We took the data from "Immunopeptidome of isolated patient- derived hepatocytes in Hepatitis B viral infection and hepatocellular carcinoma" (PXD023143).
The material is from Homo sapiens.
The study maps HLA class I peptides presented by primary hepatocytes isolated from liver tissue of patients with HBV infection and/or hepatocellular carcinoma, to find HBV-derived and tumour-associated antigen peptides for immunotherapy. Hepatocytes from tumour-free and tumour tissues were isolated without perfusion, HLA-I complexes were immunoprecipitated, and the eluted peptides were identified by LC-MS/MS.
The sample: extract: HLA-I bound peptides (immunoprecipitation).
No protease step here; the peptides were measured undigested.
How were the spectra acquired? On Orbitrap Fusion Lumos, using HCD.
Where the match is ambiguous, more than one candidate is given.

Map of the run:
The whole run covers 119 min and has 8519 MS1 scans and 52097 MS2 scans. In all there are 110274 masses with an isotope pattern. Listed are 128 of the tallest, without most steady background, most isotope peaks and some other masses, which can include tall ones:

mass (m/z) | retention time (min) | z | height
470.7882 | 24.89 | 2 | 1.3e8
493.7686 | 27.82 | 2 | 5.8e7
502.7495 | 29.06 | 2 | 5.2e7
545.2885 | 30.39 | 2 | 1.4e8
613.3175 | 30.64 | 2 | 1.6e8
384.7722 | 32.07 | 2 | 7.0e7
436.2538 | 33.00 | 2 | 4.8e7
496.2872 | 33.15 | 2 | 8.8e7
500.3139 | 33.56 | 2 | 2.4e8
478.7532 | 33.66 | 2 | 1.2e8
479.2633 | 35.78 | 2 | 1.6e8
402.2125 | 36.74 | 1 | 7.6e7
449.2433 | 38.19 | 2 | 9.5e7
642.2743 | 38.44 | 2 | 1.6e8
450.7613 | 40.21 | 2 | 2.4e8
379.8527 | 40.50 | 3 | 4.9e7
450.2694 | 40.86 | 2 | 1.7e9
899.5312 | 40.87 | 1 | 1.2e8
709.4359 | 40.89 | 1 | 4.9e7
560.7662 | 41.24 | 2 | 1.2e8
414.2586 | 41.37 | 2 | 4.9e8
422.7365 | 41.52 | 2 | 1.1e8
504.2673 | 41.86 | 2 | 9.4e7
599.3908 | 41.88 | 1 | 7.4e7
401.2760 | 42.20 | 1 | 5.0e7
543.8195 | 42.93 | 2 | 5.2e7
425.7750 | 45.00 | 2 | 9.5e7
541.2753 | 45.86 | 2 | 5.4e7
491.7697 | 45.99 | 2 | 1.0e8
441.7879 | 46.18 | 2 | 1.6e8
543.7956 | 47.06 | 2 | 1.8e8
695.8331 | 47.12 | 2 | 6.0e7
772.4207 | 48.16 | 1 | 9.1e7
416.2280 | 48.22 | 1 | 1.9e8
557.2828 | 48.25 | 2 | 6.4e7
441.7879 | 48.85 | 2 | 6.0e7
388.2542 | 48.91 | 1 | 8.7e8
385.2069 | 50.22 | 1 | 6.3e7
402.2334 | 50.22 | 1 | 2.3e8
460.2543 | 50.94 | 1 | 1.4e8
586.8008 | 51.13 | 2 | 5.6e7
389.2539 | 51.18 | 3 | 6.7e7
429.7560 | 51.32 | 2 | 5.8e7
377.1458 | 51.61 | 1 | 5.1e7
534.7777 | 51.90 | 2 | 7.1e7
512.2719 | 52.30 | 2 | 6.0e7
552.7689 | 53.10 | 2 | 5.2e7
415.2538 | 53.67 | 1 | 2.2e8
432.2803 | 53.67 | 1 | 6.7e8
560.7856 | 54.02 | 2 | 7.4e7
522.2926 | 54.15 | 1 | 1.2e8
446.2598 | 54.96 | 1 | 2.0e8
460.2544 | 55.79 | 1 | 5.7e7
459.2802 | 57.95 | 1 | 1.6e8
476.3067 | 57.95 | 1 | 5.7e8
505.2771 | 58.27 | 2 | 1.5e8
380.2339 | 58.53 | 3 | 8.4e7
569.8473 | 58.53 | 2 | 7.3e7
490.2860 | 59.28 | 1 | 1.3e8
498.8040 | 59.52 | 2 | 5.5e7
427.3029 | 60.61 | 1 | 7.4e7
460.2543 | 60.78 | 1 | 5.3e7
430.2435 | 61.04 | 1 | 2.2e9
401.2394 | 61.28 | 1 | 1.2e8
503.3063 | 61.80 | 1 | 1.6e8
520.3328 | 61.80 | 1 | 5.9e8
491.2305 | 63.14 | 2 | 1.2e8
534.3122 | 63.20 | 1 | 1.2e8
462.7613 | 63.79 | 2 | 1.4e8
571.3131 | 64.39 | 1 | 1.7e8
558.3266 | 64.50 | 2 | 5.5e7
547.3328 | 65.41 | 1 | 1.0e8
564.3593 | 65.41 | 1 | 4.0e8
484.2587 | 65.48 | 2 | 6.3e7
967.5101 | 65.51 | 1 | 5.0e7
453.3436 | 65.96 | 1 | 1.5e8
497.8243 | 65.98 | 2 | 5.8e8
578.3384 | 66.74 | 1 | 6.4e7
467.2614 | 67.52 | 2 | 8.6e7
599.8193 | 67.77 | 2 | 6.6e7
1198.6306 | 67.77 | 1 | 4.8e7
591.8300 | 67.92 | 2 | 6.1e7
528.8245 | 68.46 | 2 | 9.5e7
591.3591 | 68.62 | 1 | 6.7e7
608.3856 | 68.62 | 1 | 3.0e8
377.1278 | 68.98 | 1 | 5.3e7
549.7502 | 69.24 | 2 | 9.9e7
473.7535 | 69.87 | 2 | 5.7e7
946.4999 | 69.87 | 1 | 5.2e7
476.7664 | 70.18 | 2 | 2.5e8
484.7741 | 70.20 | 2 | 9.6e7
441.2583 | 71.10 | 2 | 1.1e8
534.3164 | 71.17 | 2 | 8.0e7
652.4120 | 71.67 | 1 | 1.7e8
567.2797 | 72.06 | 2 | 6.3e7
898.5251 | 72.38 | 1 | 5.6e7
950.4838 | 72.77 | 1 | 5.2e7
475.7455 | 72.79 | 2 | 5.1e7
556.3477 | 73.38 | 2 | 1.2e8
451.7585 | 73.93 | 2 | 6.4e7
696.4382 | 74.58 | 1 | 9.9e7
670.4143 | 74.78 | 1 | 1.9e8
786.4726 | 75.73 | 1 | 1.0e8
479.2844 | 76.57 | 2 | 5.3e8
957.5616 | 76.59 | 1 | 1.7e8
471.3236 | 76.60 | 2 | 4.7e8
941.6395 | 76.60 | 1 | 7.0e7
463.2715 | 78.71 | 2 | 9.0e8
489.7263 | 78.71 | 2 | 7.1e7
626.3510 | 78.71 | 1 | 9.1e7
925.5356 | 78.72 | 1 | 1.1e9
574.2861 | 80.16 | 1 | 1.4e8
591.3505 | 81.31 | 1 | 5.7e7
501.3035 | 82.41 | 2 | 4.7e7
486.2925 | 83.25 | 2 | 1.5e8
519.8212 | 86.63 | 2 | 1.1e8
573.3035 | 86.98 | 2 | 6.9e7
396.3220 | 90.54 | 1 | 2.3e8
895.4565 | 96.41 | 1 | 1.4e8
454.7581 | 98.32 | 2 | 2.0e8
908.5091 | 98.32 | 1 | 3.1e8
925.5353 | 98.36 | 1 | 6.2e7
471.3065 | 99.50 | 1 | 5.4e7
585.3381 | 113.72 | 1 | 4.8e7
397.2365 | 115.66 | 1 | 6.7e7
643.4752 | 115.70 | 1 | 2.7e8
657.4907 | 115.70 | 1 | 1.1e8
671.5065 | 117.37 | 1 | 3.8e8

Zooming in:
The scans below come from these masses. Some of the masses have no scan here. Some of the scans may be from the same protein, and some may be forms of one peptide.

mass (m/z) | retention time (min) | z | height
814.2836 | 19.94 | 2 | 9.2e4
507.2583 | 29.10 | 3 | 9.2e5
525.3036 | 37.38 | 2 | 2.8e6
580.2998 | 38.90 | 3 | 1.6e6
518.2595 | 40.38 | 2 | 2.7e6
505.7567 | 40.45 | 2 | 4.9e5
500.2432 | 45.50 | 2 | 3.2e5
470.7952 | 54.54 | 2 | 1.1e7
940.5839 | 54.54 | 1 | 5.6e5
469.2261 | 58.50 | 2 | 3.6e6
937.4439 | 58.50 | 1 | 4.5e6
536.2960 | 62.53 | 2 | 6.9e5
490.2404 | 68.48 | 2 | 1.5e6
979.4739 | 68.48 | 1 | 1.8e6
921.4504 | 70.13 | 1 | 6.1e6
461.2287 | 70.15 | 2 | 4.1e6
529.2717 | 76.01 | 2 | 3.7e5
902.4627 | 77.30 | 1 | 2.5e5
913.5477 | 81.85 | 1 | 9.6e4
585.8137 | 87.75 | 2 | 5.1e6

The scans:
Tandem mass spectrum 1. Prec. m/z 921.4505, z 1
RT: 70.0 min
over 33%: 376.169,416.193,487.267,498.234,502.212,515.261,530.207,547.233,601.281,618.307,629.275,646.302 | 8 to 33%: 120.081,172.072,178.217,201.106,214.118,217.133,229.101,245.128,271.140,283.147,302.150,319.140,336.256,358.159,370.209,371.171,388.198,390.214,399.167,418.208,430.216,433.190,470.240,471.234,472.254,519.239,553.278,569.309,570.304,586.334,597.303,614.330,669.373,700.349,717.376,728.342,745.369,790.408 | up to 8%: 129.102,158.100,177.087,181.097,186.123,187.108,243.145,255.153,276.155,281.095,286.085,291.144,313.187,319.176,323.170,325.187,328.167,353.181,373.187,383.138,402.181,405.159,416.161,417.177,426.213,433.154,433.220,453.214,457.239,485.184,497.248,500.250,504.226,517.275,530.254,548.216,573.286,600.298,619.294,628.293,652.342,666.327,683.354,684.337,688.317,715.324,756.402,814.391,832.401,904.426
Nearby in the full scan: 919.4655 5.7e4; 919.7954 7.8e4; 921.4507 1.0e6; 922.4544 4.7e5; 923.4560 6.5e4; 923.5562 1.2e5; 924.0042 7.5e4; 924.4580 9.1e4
Suggested sequence: MPFGNVVSA
Confidence: very strong
Next best: none found
Source protein: CUGBP Elav-like family member 1 (CELF1, Q92879)
Peak identities: 120.081 Imm-F; 177.087 y2; 201.106 a2; 229.101 b2; 271.140 int(GNV); 276.155 y3; 302.150 int(PFG); 313.187 int(NVV); 319.140 int(FGN); 370.209 int(GNVV); 376.169 b3; 416.193 int(PFGN); 418.208 int(FGNV); 433.190 b4; 515.261 int(PFGNV); 519.239 a5; 530.207 b5-NH3; 547.233 b5; 614.330 int(PFGNVV); 618.307 a6; 628.293 b6-H2O; 629.275 b6-NH3; 646.302 b6; 717.376 a7; 728.342 b7-NH3; 745.369 b7; 790.408 y8; 814.391 b8-H2O; 832.401 b8; 904.426 parent-NH3

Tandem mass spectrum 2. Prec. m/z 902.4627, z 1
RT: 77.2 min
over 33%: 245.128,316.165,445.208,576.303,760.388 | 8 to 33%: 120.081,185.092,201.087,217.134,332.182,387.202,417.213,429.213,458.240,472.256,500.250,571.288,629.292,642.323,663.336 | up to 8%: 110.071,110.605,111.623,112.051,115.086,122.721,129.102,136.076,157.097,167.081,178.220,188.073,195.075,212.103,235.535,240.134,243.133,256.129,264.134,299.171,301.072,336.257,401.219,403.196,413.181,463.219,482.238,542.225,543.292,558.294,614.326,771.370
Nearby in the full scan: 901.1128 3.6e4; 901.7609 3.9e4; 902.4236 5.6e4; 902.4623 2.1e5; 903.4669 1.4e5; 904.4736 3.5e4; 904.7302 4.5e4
Suggested sequence: AAPSPFAEL
Confidence: very strong
Next best: none found
Source protein: Thymidine phosphorylase (TYMP, P19971)
Peak identities: 115.086 a2; 120.081 Imm-F; 240.134 b3; 243.133 y2-H2O; 256.129 int(APS); 316.165 int(PFA); 332.182 y3; 403.196 int(SPFA); 429.213 int(PSPF); 445.208 int(PFAE); 500.250 int(PSPFA); 543.292 a6; 558.294 y5-H2O; 571.288 b6; 576.303 y5; 614.326 a7; 629.292 int(PSPFAE); 642.323 b7; 663.336 y6; 760.388 y7; 771.370 b8

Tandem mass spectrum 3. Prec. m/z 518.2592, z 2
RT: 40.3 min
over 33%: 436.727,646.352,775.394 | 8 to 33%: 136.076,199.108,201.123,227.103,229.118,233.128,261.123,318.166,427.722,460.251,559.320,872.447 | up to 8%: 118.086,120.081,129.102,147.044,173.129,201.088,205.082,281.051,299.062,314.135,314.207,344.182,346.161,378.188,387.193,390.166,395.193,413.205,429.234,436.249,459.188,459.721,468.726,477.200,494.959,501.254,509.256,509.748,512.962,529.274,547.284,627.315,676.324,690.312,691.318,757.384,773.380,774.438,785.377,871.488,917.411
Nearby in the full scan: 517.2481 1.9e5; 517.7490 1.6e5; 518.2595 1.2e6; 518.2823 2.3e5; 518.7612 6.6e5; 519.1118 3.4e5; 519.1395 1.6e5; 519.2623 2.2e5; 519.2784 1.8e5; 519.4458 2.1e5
Suggested sequence: YPESVGREV
Confidence: very strong
Next best: none found
Source protein: Ral GTPase-activating protein subunit beta (RALGAPB, Q86X10)
Peak identities: 118.086 y1; 136.076 Imm-Y; 199.108 int(PE-CO); 227.103 int(PE); 229.118 y2-H2O; 233.128 a2; 261.123 b2; 314.135 int(PES); 390.166 b3; 413.205 int(PESV); 427.722 y8-H2O++; 436.727 y8++; 459.188 b4-H2O; 459.721 b8++; 460.251 y4; 477.200 b4; 509.256 parent-H2O++; 509.748 parent-NH3++; 559.320 y5; 646.352 y6; 757.384 y7-H2O; 775.394 y7; 872.447 y8

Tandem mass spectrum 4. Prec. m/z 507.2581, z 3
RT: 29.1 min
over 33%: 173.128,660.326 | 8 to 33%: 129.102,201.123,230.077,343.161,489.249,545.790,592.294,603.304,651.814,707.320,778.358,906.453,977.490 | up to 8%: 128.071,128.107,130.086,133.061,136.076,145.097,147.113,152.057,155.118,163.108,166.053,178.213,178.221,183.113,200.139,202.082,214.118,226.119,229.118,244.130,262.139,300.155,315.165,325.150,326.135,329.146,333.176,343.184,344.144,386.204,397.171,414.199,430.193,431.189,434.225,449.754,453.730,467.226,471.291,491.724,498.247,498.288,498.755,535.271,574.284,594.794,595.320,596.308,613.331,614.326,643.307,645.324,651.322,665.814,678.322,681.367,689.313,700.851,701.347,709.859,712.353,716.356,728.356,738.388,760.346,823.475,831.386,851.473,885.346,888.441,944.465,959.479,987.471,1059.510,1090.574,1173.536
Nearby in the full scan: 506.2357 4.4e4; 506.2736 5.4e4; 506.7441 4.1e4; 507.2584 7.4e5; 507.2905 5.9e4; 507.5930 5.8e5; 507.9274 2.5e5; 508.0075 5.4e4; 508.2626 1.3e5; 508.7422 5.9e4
Suggested sequence: not identified

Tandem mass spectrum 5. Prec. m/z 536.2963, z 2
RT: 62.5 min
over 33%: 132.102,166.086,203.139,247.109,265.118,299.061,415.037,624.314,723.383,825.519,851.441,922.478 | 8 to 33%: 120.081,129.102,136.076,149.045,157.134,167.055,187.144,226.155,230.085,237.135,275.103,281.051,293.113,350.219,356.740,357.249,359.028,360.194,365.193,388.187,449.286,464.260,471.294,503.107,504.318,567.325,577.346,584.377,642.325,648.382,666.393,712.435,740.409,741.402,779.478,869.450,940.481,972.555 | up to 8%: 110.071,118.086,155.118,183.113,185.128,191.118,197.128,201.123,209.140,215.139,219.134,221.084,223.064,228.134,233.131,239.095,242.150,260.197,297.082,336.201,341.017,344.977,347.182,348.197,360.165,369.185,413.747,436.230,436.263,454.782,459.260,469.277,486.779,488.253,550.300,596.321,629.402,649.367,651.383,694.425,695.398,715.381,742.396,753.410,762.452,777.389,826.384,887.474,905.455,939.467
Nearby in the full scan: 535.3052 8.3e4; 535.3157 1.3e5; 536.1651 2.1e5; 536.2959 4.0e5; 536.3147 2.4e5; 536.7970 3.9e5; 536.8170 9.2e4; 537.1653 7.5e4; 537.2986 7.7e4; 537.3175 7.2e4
Suggested sequence: EYIVHVQAI
Confidence: very strong
Next best: none found
Source protein: Fibronectin type III domain-containing protein 5 (FNDC5, Q8NAU1)
Peak identities: 110.071 Imm-H; 132.102 y1; 136.076 Imm-Y; 185.128 y2-H2O; 203.139 y2; 265.118 a2; 275.103 b2-H2O; 293.113 b2; 336.201 int(VHV); 350.219 int(IVH); 365.193 int(HVQ); 388.187 b3-H2O; 436.230 int(HVQA); 449.286 int(IVHV); 464.260 int(VHVQ); 550.300 y5-NH3; 567.325 y5; 624.314 b5-H2O; 642.325 b5; 649.367 y6-NH3; 666.393 y6; 723.383 b6-H2O; 762.452 y7-NH3; 779.478 y7; 851.441 b7-H2O; 869.450 b7; 922.478 b8-H2O; 940.481 b8

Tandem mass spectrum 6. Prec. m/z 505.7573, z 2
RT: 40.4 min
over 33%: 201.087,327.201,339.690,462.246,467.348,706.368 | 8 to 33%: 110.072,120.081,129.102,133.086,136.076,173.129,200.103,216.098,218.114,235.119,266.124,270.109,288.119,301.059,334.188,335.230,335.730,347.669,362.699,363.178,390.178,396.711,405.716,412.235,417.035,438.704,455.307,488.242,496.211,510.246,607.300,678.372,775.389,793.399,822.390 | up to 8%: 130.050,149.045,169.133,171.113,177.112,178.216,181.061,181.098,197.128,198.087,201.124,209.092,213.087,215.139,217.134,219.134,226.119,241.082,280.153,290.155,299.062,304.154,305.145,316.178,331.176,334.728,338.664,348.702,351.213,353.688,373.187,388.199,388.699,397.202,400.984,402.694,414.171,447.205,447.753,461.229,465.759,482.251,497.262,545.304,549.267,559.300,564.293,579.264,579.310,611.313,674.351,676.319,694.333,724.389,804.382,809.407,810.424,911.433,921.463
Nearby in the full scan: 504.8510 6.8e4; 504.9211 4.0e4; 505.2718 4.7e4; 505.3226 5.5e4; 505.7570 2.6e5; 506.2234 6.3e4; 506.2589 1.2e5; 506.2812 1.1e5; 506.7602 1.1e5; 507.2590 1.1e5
Suggested sequence: VPHQPFSQA
Confidence: very strong
Next best: none found
Source protein: Exosome complex exonuclease RRP44 (DIS3, Q9Y2L1)
Peak identities: 110.072 Imm-H; 120.081 Imm-F; 169.133 a2; 197.128 b2; 200.103 y2-H2O; 201.087 y2-NH3; 218.114 y2; 280.153 b5++; 288.119 y3-NH3; 305.145 y3; 316.178 b3-H2O; 334.188 b3; 353.688 b6++; 363.178 int(PHQ); 373.187 int(QPF); 388.199 b7-H2O++; 397.202 b7++; 461.229 b8++; 462.246 b4; 510.246 int(HQPF); 549.267 y5; 559.300 b5; 607.300 int(PHQPF); 678.372 a6; 694.333 int(PHQPFS); 706.368 b6; 775.389 b7-H2O; 793.399 b7; 911.433 y8; 921.463 b8

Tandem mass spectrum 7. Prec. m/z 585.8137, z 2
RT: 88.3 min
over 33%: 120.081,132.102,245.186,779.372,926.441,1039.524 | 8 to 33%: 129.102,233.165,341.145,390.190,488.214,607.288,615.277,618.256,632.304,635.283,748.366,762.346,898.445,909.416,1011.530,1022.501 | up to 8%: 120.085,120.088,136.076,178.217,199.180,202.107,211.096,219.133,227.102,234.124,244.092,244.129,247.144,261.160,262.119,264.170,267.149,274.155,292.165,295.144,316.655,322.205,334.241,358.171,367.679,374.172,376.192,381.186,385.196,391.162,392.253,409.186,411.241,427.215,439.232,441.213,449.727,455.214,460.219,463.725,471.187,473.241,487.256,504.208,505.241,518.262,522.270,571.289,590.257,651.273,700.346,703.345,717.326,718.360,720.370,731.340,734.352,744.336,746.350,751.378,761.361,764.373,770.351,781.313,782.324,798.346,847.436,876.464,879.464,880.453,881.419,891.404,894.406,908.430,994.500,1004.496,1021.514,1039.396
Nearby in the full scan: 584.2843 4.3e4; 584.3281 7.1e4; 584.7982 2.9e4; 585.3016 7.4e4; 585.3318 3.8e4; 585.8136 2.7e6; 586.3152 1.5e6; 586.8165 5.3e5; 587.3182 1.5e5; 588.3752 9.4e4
Suggested sequence: KYPENFFLL
Confidence: very strong
Next best: none found
Source protein: Serine/threonine-protein phosphatase PP1-beta catalytic subunit (PPP1CB, P62140) (or a close relative)
Peak identities: 120.081 Imm-F; 132.102 y1; 136.076 Imm-Y; 227.102 int(PE); 233.165 int(FL-CO); 234.124 int(NF-CO); 244.092 int(EN); 245.186 y2; 261.160 int(FL); 262.119 int(NF); 264.170 a2; 267.149 int(FF-CO); 274.155 b2-H2O; 292.165 b2; 295.144 int(FF); 316.655 b5++; 341.145 int(PEN); 381.186 b6-H2O++; 390.190 b6++; 391.162 int(ENF); 392.253 y3; 409.186 int(NFF); 455.214 b7-NH3++; 463.725 b7++; 488.214 int(PENF); 504.208 int(YPEN); 518.262 b4; 522.270 int(NFFL); 615.277 b5-NH3; 632.304 b5; 635.283 int(PENFF); 748.366 int(PENFFL); 751.378 a6; 761.361 b6-H2O; 762.346 b6-NH3; 779.372 b6; 879.464 y7; 898.445 a7; 908.430 b7-H2O; 909.416 b7-NH3; 926.441 b7; 1011.530 a8; 1021.514 b8-H2O; 1022.501 b8-NH3; 1039.524 b8

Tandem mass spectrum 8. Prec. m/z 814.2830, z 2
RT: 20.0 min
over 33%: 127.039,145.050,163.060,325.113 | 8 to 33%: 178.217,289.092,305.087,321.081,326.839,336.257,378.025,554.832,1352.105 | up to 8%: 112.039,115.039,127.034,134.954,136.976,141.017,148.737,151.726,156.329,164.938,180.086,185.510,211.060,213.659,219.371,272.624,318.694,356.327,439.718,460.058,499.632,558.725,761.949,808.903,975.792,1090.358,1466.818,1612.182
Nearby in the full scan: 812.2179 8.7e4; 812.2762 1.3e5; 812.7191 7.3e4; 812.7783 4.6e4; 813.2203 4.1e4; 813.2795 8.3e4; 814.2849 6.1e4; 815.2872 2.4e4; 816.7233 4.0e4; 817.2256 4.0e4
Suggested sequence: no peptide assigned

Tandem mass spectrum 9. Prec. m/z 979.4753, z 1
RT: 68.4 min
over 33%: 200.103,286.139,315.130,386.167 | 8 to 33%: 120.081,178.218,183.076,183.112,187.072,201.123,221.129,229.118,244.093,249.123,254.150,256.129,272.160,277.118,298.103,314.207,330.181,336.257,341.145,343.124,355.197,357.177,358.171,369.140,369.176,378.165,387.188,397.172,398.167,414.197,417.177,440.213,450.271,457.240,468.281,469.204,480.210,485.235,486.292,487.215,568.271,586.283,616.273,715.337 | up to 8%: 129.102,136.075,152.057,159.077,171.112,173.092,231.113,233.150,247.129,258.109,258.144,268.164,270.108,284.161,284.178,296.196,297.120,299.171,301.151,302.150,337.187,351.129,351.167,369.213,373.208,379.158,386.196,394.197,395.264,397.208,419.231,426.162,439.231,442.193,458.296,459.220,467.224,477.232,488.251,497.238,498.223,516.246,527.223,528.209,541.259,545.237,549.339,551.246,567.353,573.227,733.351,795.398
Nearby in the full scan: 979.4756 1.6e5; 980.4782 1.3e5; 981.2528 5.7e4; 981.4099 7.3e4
Suggested sequence: AQDAVTFEV
Confidence: very strong
Next best: none found
Source protein: Nuclear receptor subfamily 0 group B member 2 (NR0B2, Q15466)
Peak identities: 120.081 Imm-F; 200.103 b2; 229.118 y2-H2O; 247.129 y2; 254.150 int(AVT-H2O); 272.160 int(AVT); 286.139 int(DAV); 315.130 b3; 358.171 a4; 369.140 b4-NH3; 378.165 int(TFE); 386.167 b4; 387.188 int(DAVT); 394.197 y3; 414.197 int(QDAV); 419.231 int(AVTF); 457.240 a5; 467.224 b5-H2O; 477.232 y4-H2O; 485.235 b5; 568.271 b6-H2O; 586.283 b6; 715.337 b7-H2O; 733.351 b7

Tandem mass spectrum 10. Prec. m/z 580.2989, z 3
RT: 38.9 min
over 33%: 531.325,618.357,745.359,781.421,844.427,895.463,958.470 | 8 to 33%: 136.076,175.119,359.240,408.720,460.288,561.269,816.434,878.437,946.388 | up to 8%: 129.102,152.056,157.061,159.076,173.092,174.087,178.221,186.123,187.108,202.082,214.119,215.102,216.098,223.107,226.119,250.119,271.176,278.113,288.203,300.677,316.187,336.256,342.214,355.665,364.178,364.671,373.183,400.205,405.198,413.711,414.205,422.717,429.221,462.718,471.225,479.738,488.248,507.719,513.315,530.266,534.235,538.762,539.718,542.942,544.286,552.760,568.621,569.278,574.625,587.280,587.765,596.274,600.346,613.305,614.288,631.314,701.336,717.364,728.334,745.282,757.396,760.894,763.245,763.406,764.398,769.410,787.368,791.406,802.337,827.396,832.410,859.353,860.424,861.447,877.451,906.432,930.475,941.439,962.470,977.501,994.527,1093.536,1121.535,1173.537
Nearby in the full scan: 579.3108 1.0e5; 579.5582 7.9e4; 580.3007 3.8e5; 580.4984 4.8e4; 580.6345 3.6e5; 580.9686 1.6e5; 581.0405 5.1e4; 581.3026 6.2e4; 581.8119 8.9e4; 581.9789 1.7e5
Suggested sequence: unidentified

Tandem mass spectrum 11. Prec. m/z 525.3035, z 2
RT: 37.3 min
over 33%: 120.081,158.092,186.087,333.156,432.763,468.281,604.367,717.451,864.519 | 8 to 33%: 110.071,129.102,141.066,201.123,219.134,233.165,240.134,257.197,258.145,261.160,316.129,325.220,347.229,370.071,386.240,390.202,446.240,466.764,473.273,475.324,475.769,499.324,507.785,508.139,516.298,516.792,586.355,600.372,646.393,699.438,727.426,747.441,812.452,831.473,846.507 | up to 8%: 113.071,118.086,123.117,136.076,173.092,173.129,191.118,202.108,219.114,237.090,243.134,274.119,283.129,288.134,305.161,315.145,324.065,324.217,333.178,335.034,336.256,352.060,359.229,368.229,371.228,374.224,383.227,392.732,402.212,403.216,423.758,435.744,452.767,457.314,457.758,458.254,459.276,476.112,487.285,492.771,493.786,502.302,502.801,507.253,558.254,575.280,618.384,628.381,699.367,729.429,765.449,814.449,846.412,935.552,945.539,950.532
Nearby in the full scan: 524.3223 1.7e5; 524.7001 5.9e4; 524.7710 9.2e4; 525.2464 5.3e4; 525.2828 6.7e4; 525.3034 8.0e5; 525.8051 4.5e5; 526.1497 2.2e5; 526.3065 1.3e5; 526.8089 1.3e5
Suggested sequence: NAFLEKKTV
Confidence: very strong
Next best: none found
Source protein: M-phase phosphoprotein 8 (MPHOSPH8, Q99549)
Peak identities: 118.086 y1; 120.081 Imm-F; 158.092 a2; 186.087 b2; 191.118 int(AF-CO); 201.123 y2-H2O; 219.114 int(AF); 219.134 y2; 233.165 int(FL-CO); 240.134 int(EK-H2O); 243.134 int(LE); 257.197 int(KK); 258.145 int(EK); 261.160 int(FL); 305.161 a3; 315.145 b3-H2O; 316.129 b3-NH3; 333.156 b3; 347.229 y3; 359.229 y6++; 368.229 int(EKK-H2O); 371.228 int(LEK); 386.240 int(EKK); 390.202 int(FLE); 423.758 y7-H2O++; 432.763 y7++; 446.240 b4; 457.314 y4-H2O; 457.758 b8-H2O++; 458.254 b8-NH3++; 459.276 y8-H2O++; 466.764 b8++; 468.281 y8++; 475.324 y4; 487.285 int(EKKT); 499.324 int(LEKK); 516.298 parent-H2O++; 516.792 parent-NH3++; 558.254 b5-NH3; 575.280 b5; 586.355 y5-H2O; 604.367 y5; 699.438 y6-H2O; 717.451 y6; 814.449 b7-NH3; 831.473 b7; 846.507 y7-H2O; 864.519 y7; 935.552 y8

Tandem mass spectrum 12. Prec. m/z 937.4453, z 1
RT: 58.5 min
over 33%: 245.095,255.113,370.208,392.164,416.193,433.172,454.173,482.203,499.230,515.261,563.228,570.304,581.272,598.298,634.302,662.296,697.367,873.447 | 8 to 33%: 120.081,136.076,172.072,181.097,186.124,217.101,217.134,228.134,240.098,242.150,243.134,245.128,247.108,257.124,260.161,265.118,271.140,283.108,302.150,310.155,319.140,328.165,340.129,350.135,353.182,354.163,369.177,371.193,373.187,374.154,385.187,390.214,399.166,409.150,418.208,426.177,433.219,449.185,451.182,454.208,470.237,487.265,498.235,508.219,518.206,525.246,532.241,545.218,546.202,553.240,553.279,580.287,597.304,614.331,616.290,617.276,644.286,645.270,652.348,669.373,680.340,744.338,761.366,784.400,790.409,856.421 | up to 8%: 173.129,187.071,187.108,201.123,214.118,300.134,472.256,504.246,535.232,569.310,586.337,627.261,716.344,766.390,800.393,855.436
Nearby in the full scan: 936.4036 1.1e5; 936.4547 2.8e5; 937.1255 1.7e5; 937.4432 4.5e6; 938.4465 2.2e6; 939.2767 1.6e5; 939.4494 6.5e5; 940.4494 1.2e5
Against scan 1, this peptide measures about 15.99 Da heavier. The peaks in common include scan 1's y8. Moved by the same mass: scan 1's b2 to 245.095, b3 to 392.164, b4 to 449.185, b5 to 563.228, b6 to 662.296.
Suggested sequence: M(+15.99)PFGNVVSA
Confidence: very strong
Next best: none found
Source protein: CUGBP Elav-like family member 1 (CELF1, Q92879)
Peak identities: 120.081 Imm-F; 181.097 b2-CH4SO; 217.101 a2; 245.095 b2; 328.165 b3-CH4SO; 385.187 b4-CH4SO; 392.164 b3; 449.185 b4; 499.230 b5-CH4SO; 535.232 a5; 545.218 b5-H2O; 546.202 b5-NH3; 563.228 b5; 598.298 b6-CH4SO; 634.302 a6; 644.286 b6-H2O; 645.270 b6-NH3; 662.296 b6; 697.367 b7-CH4SO; 744.338 b7-NH3; 761.366 b7; 784.400 b8-CH4SO; 790.409 y8; 873.447 parent-CH4SO

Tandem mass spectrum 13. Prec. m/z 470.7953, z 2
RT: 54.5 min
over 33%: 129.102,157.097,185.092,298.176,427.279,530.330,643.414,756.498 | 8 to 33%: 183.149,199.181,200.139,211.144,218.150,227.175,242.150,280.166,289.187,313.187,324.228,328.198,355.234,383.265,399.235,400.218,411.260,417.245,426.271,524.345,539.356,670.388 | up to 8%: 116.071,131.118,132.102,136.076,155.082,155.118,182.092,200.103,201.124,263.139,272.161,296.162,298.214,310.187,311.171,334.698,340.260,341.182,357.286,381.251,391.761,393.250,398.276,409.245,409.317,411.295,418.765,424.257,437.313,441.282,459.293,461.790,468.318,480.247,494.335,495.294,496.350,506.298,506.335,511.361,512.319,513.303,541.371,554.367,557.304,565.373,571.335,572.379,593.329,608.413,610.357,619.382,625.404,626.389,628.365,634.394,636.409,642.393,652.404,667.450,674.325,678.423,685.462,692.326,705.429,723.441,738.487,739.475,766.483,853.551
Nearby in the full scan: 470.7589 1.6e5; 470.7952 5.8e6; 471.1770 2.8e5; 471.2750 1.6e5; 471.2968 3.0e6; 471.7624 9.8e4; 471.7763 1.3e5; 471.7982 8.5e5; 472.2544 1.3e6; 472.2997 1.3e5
Suggested sequence: LPSLAIQSL-(-0.98)
Confidence: very strong
Next best: none found
Source protein: Putative T-complex protein 1 subunit theta-like 1 (CCT8L1P, A6NM43) (or a close relative)
Peak identities: 131.118 y1; 183.149 a2; 200.139 y2-H2O; 211.144 b2; 218.150 y2; 272.161 int(SLA); 280.166 b3-H2O; 298.176 b3; 298.214 int(LAI); 313.187 int(AIQ); 328.198 y3-H2O; 383.265 a4; 393.250 b4-H2O; 400.218 int(AIQS); 411.260 b4; 426.271 int(LAIQ); 441.282 y4-H2O; 459.293 y4; 461.790 parent-H2O++; 512.319 y5-H2O; 513.303 y5-NH3; 530.330 y5; 610.357 int(PSLAIQ); 625.404 y6-H2O; 626.389 y6-NH3; 643.414 y6; 705.429 b7-H2O; 723.441 b7

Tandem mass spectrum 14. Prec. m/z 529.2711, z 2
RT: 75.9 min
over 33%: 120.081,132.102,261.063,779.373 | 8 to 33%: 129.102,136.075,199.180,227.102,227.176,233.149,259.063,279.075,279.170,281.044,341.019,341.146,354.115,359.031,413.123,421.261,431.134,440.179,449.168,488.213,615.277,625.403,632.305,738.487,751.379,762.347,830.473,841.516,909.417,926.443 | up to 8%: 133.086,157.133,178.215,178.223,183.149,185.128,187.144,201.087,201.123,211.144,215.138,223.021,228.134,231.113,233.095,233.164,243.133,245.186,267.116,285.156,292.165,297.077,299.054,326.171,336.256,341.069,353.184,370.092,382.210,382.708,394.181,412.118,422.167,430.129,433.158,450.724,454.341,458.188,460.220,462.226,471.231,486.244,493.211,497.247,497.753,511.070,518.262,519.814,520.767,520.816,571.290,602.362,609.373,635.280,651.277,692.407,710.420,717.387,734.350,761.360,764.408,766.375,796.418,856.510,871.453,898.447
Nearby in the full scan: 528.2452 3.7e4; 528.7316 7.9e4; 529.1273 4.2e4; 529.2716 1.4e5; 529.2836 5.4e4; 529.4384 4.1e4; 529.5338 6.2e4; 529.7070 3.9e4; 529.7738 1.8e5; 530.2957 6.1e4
Compared with scan 7, the neutral mass is about 113.09 Da lighter. Shared peaks include that scan's b2, b4, b5, b6, b7 and y1. Moved by the same mass: that scan's y3 to 279.170 (y2 here), y7 to 766.375 (y6 here).
Suggested sequence: KYPENFFL
Confidence: very strong
Next best: none found
Source protein: Serine/threonine-protein phosphatase PP1-beta catalytic subunit (PPP1CB, P62140) (or a close relative)
Peak identities: 120.081 Imm-F; 132.102 y1; 136.075 Imm-Y; 279.170 y2; 292.165 b2; 341.146 int(PEN); 488.213 int(PENF); 518.262 b4; 615.277 b5-NH3; 632.305 b5; 635.280 int(PENFF); 751.379 a6; 761.360 b6-H2O; 762.347 b6-NH3; 766.375 y6; 779.373 b6; 898.447 a7; 909.417 b7-NH3; 926.443 b7

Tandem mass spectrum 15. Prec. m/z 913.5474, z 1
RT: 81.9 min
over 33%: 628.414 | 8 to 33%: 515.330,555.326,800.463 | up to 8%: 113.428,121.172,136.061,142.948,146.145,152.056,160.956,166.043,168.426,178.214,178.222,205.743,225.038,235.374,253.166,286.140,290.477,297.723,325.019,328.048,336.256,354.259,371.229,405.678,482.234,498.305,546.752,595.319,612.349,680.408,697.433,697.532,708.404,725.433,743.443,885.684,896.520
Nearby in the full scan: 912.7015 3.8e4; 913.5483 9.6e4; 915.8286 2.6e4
Suggested sequence: IGDIRGIGL
Confidence: very strong
Next best: none found
Source protein: Ethanolamine-phosphate phospho-lyase (ETNPPL, Q8TBG4)
Peak identities: 286.140 b3; 498.305 y5-NH3; 515.330 y5; 555.326 b5; 595.319 b6-NH3; 612.349 b6; 628.414 y6; 697.433 a7; 708.404 b7-NH3; 725.433 b7; 743.443 y7; 800.463 y8; 896.520 parent-NH3

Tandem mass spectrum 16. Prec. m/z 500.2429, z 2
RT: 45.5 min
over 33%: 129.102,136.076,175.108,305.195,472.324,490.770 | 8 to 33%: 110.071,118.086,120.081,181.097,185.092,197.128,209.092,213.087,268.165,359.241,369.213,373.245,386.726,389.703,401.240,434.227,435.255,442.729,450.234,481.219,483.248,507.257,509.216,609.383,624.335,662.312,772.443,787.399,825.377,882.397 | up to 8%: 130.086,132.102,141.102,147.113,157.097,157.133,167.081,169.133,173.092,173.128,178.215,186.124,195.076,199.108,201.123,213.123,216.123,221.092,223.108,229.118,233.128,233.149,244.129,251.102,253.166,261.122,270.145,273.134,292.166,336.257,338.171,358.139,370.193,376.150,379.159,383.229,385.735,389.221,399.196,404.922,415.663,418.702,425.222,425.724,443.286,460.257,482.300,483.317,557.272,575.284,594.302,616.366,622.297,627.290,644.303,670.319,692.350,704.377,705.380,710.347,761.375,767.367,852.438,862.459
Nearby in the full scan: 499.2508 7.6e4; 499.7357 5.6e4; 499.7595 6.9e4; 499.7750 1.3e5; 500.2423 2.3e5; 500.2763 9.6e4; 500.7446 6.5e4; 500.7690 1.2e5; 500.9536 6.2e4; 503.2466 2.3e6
Suggested sequence: DPYKASYGV
Confidence: very strong
Next best: none found
Source protein: Stomatin-like protein 2, mitochondrial (STOML2, Q9UJZ1)
Peak identities: 118.086 y1; 136.076 Imm-Y; 157.097 y2-H2O; 175.108 y2; 185.092 a2; 195.076 b2-H2O; 213.087 b2; 338.171 y3; 358.139 b3-H2O; 376.150 b3; 379.159 int(ASYG); 389.221 int(PYK); 442.729 y8++; 450.234 int(YKAS); 460.257 int(PYKA); 557.272 b5-H2O; 575.284 b5; 624.335 y6; 644.303 b6-H2O; 662.312 b6; 710.347 int(PYKASY); 787.399 y7; 825.377 b7; 882.397 b8

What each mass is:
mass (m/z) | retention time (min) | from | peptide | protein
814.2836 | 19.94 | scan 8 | unassigned | -
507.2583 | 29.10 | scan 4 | unassigned | -
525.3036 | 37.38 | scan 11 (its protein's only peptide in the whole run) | NAFLEKKTV | MPHOSPH8 (rests on one peptide)
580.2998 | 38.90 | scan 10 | unassigned | -
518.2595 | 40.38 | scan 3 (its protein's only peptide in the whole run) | YPESVGREV | RALGAPB (rests on one peptide)
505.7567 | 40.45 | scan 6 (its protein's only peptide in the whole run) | VPHQPFSQA | DIS3 (rests on one peptide)
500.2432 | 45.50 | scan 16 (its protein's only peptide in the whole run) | DPYKASYGV | STOML2 (rests on one peptide)
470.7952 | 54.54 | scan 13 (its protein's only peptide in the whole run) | LPSLAIQSL-(-0.98) | CCT8L1P (or a close relative) (rests on one peptide)
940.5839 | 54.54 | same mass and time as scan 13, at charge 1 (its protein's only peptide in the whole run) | LPSLAIQSL-(-0.98) | CCT8L1P (or a close relative) (rests on one peptide)
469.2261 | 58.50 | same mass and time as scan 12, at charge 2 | M(+15.99)PFGNVVSA | CELF1
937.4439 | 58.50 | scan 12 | M(+15.99)PFGNVVSA | CELF1
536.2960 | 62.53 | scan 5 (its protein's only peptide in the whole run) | EYIVHVQAI | FNDC5 (rests on one peptide)
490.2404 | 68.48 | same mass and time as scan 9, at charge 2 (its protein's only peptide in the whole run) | AQDAVTFEV | NR0B2 (rests on one peptide)
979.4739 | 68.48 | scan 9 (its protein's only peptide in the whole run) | AQDAVTFEV | NR0B2 (rests on one peptide)
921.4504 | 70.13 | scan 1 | MPFGNVVSA | CELF1
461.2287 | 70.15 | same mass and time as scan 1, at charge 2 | MPFGNVVSA | CELF1
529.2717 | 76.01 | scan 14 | KYPENFFL | PPP1CB (or a close relative)
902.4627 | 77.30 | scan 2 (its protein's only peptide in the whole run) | AAPSPFAEL | TYMP (rests on one peptide)
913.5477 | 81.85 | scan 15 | IGDIRGIGL | ETNPPL
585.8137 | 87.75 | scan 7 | KYPENFFLL | PPP1CB (or a close relative)

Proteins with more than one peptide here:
- Scans 7 and 14: 2 peptides of Serine/threonine-protein phosphatase PP1-beta catalytic subunit (PPP1CB, P62140). These scans cover residues 112-120 of its 327 residues. Each could also come from a close relative.